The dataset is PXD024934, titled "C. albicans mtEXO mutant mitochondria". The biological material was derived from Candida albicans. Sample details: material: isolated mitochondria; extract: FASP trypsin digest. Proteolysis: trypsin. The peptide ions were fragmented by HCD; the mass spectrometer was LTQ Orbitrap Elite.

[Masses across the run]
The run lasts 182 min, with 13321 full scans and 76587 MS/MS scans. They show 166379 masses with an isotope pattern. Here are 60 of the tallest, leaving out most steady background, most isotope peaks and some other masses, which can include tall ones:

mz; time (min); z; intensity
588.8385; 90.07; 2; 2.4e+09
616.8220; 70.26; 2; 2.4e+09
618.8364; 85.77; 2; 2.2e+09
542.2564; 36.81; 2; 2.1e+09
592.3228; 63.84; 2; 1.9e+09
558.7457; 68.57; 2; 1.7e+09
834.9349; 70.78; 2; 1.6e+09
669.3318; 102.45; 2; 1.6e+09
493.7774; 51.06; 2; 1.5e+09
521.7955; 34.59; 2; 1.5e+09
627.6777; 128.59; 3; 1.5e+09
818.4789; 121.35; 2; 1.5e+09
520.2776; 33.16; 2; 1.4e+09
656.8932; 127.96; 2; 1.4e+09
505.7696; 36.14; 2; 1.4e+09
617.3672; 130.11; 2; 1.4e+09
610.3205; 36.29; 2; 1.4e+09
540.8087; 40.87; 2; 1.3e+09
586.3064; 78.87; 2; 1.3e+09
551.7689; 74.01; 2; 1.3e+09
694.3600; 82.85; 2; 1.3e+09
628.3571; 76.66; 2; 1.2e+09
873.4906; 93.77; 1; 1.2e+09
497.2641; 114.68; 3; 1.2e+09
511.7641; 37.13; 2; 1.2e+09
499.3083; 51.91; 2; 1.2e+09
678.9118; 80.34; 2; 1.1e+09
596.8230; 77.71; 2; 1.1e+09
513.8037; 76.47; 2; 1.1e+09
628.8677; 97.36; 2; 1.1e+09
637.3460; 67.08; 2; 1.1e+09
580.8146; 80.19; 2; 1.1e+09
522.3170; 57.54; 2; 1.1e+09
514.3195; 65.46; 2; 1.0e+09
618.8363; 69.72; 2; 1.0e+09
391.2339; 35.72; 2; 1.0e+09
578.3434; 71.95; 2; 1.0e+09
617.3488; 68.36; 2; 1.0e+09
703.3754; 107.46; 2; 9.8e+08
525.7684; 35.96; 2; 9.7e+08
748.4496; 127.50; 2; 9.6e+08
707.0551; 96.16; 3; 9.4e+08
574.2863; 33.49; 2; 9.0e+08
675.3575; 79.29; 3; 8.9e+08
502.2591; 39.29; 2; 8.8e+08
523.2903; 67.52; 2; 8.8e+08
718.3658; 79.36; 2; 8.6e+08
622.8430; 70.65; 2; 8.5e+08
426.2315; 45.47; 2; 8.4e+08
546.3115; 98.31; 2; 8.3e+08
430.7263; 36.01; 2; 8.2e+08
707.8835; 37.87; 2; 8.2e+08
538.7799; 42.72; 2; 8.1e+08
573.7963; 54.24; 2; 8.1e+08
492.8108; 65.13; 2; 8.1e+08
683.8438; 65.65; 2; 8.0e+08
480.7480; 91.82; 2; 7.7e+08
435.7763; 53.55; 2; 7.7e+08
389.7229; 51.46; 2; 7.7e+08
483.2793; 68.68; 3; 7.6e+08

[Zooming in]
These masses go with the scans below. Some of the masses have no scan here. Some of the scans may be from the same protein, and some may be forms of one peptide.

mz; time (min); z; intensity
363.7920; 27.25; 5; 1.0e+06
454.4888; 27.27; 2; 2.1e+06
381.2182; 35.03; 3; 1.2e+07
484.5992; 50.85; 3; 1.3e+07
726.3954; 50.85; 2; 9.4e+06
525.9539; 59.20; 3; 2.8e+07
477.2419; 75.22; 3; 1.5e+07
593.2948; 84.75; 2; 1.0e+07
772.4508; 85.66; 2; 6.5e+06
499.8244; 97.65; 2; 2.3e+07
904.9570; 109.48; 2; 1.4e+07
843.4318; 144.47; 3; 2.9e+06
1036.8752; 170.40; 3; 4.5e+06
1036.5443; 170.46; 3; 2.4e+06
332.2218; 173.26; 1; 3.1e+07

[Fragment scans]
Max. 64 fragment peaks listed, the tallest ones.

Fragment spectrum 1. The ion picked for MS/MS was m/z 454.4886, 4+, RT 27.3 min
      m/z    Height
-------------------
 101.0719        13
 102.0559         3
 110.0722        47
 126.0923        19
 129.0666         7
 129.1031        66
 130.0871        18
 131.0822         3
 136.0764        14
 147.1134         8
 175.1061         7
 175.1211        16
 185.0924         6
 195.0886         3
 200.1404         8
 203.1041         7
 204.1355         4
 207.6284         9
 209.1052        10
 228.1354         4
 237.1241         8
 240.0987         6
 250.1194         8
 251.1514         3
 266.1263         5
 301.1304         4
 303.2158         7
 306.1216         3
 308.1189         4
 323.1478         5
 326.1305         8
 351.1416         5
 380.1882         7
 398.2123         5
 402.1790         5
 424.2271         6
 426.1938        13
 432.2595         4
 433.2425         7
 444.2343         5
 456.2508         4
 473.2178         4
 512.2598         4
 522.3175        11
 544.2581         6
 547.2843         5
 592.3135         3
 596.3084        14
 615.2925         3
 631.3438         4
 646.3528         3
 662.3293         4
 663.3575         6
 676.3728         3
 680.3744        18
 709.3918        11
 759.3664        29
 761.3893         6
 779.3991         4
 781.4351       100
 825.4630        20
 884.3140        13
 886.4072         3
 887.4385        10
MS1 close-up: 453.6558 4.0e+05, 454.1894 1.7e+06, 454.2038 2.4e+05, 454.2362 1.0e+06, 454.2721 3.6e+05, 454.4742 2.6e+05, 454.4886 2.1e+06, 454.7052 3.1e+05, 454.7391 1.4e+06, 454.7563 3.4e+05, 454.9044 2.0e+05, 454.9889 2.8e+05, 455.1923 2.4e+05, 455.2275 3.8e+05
Suggested sequence: TYHAAAQIAKPDDEKR as its M+1 isotope (almost certain, 99%)
Annotation: 101.0719 imm Q; 102.0559 imm E; 110.0722 imm H; 136.0764 imm Y; 175.1211 y1; 207.6284 y3-H2O(2+); 237.1241 a2; 303.2158 y2; 323.1478 y5-NH3(2+); 380.1882 y6(2+); 402.1790 b3; 424.2271 y11(3+); 432.2595 y3; 444.2343 y7(2+); 473.2178 b4; 544.2581 b5; 547.2843 y4; 615.2925 b6; 759.3664 y6

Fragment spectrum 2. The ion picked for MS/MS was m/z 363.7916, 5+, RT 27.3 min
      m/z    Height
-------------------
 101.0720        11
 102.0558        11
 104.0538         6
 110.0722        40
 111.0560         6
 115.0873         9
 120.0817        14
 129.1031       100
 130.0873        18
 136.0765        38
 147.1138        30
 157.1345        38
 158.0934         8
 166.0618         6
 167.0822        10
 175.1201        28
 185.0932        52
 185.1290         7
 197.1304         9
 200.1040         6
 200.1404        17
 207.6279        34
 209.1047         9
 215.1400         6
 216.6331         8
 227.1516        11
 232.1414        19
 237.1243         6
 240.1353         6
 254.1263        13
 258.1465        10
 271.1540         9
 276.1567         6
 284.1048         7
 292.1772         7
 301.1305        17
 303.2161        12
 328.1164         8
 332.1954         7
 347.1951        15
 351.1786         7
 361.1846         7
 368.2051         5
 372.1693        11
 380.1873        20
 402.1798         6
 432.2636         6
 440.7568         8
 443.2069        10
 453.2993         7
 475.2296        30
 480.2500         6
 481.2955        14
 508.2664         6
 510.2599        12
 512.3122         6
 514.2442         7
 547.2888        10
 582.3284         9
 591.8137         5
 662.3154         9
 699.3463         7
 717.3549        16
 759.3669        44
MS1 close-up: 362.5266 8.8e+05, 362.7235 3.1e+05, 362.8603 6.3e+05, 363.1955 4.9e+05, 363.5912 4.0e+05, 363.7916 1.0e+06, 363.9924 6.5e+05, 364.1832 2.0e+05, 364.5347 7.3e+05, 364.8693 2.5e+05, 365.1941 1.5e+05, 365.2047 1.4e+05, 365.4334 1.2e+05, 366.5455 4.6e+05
Suggested sequence: TYHAAAQIAKPDDEKR as its M+1 isotope (highly likely, 90%)
Annotation: 101.0720 imm Q; 102.0558 imm E; 110.0722 imm H; 136.0765 imm Y; 158.0934 y1-NH3; 175.1201 y1; 207.6279 y3-H2O(2+); 216.6331 y3(2+); 237.1243 a2; 303.2161 y2; 328.1164 int. PDD; 351.1786 int. HAAA; 372.1693 int. YHA; 380.1873 y6(2+); 402.1798 b3; 432.2636 y3; 443.2069 int. YHAA; 547.2888 y4; 591.8137 y10-NH3(2+); 662.3154 y5; 759.3669 y6

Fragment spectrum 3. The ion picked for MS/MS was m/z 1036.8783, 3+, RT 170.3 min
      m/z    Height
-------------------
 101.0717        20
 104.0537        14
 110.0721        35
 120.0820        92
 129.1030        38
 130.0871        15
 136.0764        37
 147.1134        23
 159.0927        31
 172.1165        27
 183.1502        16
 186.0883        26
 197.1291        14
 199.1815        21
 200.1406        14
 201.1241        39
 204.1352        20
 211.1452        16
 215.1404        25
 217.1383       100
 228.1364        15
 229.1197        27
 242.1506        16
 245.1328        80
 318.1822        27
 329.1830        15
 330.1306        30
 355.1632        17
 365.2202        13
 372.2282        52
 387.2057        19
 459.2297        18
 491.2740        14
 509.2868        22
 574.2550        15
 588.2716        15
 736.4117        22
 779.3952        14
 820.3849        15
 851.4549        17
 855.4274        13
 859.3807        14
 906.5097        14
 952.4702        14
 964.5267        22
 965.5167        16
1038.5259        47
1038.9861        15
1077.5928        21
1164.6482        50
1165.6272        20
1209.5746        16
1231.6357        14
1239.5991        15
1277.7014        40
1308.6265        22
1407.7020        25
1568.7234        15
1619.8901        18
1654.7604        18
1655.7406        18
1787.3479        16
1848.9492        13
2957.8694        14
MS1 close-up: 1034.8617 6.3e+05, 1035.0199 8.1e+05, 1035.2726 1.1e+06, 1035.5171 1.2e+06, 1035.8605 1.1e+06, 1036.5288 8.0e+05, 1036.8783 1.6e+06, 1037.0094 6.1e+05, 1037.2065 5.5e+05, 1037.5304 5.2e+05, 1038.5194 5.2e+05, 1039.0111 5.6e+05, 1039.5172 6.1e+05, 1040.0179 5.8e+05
Suggested sequence: MLVDDIGDVTVTNDGATILSLLDVQHPAGK as its M+1 isotope (highly likely, 95%)
Annotation: 101.0717 imm Q; 104.0537 imm M; 110.0721 imm H; 129.1030 y1-H2O; 130.0871 y1-NH3; 147.1134 y1; 204.1352 y2; 217.1383 a2; 245.1328 b2; 330.1306 int. VDD; 372.2282 y4; 459.2297 b4; 509.2868 y5; 574.2550 b5; 736.4117 y7; 859.3807 b8; 964.5267 y9; 1077.5928 y10; 1164.6482 y11; 1277.7014 y12; 1619.8901 y16

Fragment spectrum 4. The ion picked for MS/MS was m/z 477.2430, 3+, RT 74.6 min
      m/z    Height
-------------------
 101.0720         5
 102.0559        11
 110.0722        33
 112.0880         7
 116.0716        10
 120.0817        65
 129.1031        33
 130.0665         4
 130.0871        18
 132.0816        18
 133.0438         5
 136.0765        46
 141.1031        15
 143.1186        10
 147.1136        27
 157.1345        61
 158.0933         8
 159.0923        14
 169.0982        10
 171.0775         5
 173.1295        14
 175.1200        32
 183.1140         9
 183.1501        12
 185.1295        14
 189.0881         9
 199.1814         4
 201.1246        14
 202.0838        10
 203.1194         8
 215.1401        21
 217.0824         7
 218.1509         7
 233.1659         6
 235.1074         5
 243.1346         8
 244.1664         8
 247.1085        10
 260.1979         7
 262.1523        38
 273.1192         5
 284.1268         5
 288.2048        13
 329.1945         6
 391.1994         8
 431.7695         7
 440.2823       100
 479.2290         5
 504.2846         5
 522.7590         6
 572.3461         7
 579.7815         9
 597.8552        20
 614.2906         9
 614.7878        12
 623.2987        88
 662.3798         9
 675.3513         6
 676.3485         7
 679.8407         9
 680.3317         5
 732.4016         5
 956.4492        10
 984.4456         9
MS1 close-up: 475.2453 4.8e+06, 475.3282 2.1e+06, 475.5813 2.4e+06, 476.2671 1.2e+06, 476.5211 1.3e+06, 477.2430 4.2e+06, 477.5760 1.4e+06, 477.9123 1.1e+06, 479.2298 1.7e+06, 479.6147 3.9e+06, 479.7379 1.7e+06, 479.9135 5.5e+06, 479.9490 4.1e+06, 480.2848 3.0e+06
Suggested sequence: unidentified

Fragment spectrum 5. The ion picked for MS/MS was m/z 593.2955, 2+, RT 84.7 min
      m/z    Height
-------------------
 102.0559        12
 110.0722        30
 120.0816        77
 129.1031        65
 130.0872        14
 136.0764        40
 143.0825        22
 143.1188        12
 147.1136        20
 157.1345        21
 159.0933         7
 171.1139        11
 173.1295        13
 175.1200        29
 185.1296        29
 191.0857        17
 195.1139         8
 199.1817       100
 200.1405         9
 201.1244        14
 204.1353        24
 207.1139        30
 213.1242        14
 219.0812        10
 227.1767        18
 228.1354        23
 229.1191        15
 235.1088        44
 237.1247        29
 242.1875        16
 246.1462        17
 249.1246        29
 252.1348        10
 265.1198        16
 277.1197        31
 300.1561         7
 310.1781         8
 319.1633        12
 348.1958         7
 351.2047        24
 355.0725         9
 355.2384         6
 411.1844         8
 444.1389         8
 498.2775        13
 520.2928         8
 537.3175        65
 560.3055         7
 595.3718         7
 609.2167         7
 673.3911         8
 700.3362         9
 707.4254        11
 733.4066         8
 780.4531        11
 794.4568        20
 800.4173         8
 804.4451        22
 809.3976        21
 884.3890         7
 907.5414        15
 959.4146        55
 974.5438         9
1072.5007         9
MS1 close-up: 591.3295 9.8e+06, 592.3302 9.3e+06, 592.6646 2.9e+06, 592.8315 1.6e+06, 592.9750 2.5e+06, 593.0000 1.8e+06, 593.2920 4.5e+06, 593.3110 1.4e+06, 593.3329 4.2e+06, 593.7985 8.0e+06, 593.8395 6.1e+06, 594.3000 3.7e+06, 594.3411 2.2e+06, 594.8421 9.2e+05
Suggested sequence: IIGSDSDFFGK (almost certain, 99%)
Annotation: 120.0816 imm F; 129.1031 y1-H2O; 130.0872 y1-NH3; 147.1136 y1; 199.1817 a2; 204.1353 y2; 227.1767 b2; 351.2047 y3; 498.2775 y4; 700.3362 y6; 884.3890 y8-H2O; 959.4146 y9; 1072.5007 y10

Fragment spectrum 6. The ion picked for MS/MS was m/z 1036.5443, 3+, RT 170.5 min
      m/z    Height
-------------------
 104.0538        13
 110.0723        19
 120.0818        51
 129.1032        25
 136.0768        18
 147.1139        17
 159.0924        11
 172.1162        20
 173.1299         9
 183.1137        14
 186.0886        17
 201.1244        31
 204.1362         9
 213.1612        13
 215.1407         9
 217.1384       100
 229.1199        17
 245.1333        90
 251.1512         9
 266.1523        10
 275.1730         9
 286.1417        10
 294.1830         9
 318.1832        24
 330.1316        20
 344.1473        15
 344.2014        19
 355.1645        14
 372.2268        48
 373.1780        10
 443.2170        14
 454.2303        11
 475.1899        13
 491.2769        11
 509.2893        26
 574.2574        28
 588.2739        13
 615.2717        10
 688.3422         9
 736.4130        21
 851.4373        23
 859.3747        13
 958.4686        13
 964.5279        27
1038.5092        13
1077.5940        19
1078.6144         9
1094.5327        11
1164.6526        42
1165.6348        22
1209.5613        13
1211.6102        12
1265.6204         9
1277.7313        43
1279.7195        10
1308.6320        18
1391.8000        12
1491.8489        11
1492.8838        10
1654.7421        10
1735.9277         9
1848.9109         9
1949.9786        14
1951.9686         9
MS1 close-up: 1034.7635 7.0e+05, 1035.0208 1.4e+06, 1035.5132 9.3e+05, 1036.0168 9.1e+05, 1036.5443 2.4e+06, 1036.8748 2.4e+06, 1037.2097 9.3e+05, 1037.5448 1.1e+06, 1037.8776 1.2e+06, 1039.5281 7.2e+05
Suggested sequence: MLVDDIGDVTVTNDGATILSLLDVQHPAGK (almost certain, 99%)
Annotation: 104.0538 imm M; 110.0723 imm H; 129.1032 y1-H2O; 147.1139 y1; 173.1299 int. VT-CO; 183.1137 int. VT-H2O; 201.1244 int. VT; 204.1362 y2; 213.1612 int. LV; 215.1407 int. TI; 217.1384 a2; 229.1199 int. DI; 245.1333 b2; 275.1730 y3; 286.1417 int. DIG; 330.1316 int. VDD; 344.1473 int. DDI; 344.2014 b3; 372.2268 y4; 443.2170 int. LVDD; 509.2893 y5; 574.2574 b5; 736.4130 y7; 851.4373 y8; 958.4686 b9; 964.5279 y9; 1077.5940 y10; 1164.6526 y11; 1277.7313 y12; 1491.8489 y14

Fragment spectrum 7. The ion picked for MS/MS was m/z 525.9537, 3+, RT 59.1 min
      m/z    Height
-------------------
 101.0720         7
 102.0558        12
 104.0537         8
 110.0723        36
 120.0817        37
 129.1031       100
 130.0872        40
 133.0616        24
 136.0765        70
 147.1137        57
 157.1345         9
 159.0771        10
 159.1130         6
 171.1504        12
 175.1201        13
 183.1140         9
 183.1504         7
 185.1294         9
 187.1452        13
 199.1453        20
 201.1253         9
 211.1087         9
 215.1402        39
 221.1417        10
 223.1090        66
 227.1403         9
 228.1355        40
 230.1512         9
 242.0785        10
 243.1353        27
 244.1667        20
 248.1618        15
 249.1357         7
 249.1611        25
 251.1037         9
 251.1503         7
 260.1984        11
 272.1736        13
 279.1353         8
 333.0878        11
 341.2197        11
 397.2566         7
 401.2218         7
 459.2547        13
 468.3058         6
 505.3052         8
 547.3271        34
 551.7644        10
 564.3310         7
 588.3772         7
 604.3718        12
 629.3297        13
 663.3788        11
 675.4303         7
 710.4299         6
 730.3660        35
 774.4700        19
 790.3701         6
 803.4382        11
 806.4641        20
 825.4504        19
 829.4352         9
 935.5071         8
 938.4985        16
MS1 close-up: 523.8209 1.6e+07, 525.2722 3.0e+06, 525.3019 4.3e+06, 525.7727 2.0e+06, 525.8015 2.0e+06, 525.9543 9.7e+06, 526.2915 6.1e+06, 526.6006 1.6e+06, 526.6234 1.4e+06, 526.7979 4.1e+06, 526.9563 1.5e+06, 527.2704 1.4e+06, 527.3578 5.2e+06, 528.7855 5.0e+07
Suggested sequence: TLASNAAKDASDLVAK as its M+1 isotope (less likely, 30%); alternatively none of these (more likely than not, 70%)
Annotation: 129.1031 y1-H2O; 130.0872 y1-NH3; 147.1137 y1; 159.1130 y3(2+); 187.1452 a2; 201.1253 y2-NH3; 215.1402 b2; 629.3297 b7

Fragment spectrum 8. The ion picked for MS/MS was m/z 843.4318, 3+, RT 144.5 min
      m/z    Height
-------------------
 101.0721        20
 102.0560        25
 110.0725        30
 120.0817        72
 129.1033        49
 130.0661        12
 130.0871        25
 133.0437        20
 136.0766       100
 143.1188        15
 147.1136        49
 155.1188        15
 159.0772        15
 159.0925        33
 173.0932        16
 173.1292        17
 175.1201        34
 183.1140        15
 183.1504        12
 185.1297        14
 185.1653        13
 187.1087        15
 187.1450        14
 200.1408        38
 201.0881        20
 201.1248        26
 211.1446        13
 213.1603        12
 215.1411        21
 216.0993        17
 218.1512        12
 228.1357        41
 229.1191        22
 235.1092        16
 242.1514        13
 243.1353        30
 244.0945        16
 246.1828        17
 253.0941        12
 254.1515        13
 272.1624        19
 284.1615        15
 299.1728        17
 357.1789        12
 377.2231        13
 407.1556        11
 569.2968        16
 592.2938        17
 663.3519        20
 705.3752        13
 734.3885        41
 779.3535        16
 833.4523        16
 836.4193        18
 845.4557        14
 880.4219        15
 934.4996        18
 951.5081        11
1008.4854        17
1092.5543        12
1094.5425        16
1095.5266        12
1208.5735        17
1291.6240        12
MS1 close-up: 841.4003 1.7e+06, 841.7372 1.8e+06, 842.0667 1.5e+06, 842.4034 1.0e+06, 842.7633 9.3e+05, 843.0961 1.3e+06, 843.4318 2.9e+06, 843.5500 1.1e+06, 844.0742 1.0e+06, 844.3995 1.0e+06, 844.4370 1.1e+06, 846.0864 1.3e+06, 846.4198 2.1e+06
Suggested sequence: SALESVLVDGYALNC(+57.02)TVASQAMVK as its M+2 isotope (highly likely, 90%)
Annotation: 101.0721 imm Q; 102.0560 imm E; 129.1033 y1-H2O; 130.0871 y1-NH3; 133.0437 imm C(cam); 136.0766 imm Y; 147.1136 y1; 159.0772 b2; 246.1828 y2; 254.1515 b3-H2O; 272.1624 b3; 299.1728 int. ALN; 377.2231 y3; 407.1556 int. DGYA; 569.2968 b6-H2O; 663.3519 y6; 734.3885 y7; 833.4523 y8; 934.4996 y9; 1094.5425 y10; 1208.5735 y11

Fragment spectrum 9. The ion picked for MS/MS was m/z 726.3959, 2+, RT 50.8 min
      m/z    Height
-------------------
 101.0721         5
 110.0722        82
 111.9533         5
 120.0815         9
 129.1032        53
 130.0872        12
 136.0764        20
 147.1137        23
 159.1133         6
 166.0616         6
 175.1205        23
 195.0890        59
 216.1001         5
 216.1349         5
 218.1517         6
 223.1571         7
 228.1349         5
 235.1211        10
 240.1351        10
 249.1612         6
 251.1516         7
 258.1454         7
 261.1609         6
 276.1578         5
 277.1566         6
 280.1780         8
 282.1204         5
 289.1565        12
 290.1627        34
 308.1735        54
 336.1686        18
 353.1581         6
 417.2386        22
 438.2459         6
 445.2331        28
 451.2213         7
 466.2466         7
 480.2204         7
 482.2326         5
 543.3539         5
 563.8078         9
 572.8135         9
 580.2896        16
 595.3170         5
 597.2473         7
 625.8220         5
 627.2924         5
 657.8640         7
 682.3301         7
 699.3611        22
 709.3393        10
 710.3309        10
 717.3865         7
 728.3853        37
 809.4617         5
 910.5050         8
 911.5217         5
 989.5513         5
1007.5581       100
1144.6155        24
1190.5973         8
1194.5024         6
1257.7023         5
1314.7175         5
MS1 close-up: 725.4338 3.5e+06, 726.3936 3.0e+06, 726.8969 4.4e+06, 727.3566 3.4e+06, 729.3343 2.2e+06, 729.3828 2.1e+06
Suggested sequence: HGIHPTTIISGYR (almost certain, 99%)
Annotation: 110.0722 imm H; 136.0764 imm Y; 175.1205 y1; 195.0890 b2; 223.1571 int. IH-CO; 235.1211 int. HP; 240.1351 int. ISG-H2O; 251.1516 int. IH; 258.1454 int. ISG; 280.1780 a3; 290.1627 b3-H2O; 308.1735 b3; 336.1686 int. HPT; 417.2386 a4; 445.2331 b4; 482.2326 y4; 563.8078 y10-H2O(2+); 572.8135 y10(2+); 595.3170 y5; 657.8640 y12(2+); 717.3865 p-H2O(2+); 809.4617 y7; 910.5050 y8; 989.5513 y9-H2O; 1007.5581 y9; 1144.6155 y10; 1257.7023 y11; 1314.7175 y12

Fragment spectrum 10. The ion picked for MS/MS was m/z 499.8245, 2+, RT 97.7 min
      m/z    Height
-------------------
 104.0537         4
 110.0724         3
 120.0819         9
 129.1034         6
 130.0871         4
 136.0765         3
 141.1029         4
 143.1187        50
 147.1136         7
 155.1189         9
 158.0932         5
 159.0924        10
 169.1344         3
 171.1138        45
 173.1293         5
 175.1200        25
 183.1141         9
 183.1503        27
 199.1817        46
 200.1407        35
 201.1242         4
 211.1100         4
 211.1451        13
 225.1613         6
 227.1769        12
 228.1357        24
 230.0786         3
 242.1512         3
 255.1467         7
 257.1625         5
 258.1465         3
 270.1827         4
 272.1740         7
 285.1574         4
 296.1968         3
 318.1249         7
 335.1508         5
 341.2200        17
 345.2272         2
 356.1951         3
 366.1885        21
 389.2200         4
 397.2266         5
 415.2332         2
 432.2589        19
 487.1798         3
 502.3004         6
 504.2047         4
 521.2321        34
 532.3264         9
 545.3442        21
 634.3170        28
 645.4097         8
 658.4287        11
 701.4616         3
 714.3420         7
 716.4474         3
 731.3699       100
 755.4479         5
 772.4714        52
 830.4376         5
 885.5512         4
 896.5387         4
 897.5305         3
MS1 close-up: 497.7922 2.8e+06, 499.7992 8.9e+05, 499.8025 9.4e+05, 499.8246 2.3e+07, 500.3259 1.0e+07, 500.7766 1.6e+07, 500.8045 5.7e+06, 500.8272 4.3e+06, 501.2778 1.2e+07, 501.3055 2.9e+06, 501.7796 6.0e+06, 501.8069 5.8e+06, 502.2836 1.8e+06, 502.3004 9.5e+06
Suggested sequence: LINLISAVR (almost certain, 99%)
Annotation: 158.0932 y1-NH3; 175.1200 y1; 199.1817 a2; 227.1769 b2; 257.1625 y2-NH3; 258.1465 int. SAV; 341.2200 b3; 345.2272 y3; 415.2332 y4-NH3; 432.2589 y4; 545.3442 y5; 658.4287 y6; 755.4479 y7-NH3; 772.4714 y7; 885.5512 y8
Likely co-fragmented peptide: GLVPLWC(+57.02)R, 2+, precursor 500.78. Ions: 171.1138 b2; 270.1827 b3; 335.1508 y2; 521.2321 y3; 634.3170 y4; 731.3699 y5; 830.4376 y6

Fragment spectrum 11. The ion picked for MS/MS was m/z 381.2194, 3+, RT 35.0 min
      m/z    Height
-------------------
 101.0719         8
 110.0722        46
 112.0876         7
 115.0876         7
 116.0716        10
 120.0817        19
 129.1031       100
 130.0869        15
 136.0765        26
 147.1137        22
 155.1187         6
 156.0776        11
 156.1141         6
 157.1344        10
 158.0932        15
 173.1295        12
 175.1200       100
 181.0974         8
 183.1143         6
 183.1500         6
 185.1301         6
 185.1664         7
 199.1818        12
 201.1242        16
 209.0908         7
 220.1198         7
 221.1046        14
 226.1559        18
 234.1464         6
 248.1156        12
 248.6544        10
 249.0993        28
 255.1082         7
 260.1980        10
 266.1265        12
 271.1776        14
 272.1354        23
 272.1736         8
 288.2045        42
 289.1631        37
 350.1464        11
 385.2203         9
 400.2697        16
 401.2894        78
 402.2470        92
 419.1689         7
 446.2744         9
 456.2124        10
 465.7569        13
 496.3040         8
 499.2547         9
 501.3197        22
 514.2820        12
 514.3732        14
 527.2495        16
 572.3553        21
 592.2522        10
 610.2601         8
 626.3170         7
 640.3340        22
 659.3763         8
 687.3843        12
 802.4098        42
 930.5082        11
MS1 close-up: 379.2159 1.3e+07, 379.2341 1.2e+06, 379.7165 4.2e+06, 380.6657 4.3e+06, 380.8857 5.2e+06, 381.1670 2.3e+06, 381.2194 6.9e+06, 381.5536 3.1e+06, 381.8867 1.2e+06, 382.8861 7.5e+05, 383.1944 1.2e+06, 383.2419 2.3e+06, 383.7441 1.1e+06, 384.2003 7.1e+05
Suggested sequence: QHTSSSIILR (highly likely, 95%)
Annotation: 101.0719 a1; 110.0722 imm H; 112.0876 imm R-NH3; 158.0932 y1-NH3; 175.1200 y1; 248.1156 b2-H2O; 249.0993 b2-NH3; 266.1265 b2; 271.1776 y2-NH3; 288.2045 y2; 350.1464 b3-NH3; 401.2894 y3; 514.3732 y4; 610.2601 b6-H2O
Likely co-fragmented peptide: LPKDDAVINR, 3+, precursor 380.88. Ions: 289.1631 y2; 402.2470 y3; 501.3197 y4; 572.3553 y5; 640.3340 b6; 687.3843 y6; 802.4098 y7; 930.5082 y8

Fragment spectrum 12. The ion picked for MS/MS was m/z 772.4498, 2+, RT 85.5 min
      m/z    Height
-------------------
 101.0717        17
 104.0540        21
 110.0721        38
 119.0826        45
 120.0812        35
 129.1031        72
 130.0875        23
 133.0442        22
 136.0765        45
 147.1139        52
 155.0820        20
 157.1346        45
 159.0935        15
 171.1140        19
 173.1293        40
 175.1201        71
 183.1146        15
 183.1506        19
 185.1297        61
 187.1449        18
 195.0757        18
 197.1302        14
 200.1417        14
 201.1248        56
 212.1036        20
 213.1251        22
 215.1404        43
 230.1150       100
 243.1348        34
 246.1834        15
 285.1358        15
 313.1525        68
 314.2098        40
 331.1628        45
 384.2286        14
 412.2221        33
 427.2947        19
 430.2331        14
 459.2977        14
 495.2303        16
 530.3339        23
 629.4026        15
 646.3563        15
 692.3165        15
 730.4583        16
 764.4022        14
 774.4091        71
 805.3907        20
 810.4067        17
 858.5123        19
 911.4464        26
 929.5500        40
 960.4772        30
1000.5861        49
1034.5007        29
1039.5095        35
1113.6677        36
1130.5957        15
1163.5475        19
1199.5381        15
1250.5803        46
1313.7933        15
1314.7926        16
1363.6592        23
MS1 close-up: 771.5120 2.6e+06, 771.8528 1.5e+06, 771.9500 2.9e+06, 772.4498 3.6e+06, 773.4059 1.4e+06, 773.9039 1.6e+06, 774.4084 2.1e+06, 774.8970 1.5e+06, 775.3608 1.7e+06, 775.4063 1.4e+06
Suggested sequence: TQTVLAAQTVANVVK as its M+1 isotope (almost certain, 99%)
Annotation: 101.0717 imm Q; 129.1031 y1-H2O; 130.0875 y1-NH3; 147.1139 y1; 212.1036 b2-H2O; 230.1150 b2; 246.1834 y2; 313.1525 b3-H2O; 314.2098 int. TVL; 331.1628 b3; 384.2286 int. LAAQ; 412.2221 b4-H2O; 430.2331 b4; 459.2977 y4; 530.3339 y5; 629.4026 y6; 730.4583 y7; 858.5123 y8; 929.5500 y9; 1000.5861 y10; 1113.6677 y11; 1313.7933 y13; 1314.7926 y13 iso1

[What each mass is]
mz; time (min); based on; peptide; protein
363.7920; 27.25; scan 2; TYHAAAQIAKPDDEKR as its M+1 isotope; TCP1
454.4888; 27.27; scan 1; TYHAAAQIAKPDDEKR as its M+1 isotope; TCP1
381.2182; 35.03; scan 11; QHTSSSIILR; TCP1
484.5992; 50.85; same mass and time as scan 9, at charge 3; HGIHPTTIISGYR; TCP1
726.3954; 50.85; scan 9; HGIHPTTIISGYR; TCP1
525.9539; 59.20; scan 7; TLASNAAKDASDLVAK as its M+1 isotope (only a guess); TCP1, if the peptide is right
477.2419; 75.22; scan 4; unknown; -
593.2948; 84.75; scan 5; IIGSDSDFFGK; TCP1
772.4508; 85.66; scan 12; TQTVLAAQTVANVVK as its M+1 isotope; TCP1
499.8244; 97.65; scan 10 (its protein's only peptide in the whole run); LINLISAVR; Protein transport protein YOS1 (A0A1D8PGP8) (rests on one peptide)
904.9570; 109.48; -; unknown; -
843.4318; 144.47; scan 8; SALESVLVDGYALNC(+57.02)TVASQAMVK as its M+2 isotope; TCP1
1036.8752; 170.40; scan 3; MLVDDIGDVTVTNDGATILSLLDVQHPAGK as its M+1 isotope; TCP1
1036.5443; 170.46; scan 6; MLVDDIGDVTVTNDGATILSLLDVQHPAGK; TCP1
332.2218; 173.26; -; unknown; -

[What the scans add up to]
- Scans 1, 2, 3, 5, 6, 8, 9, 11 and 12: 7 peptides of T-complex protein 1 subunit alpha (TCP1, Q59QB7). These scans cover residues 24-38, 49-78, 115-127, 165-175, 209-232, 374-383 and 474-489 of its 554 residues. Scan 7 may belong here too.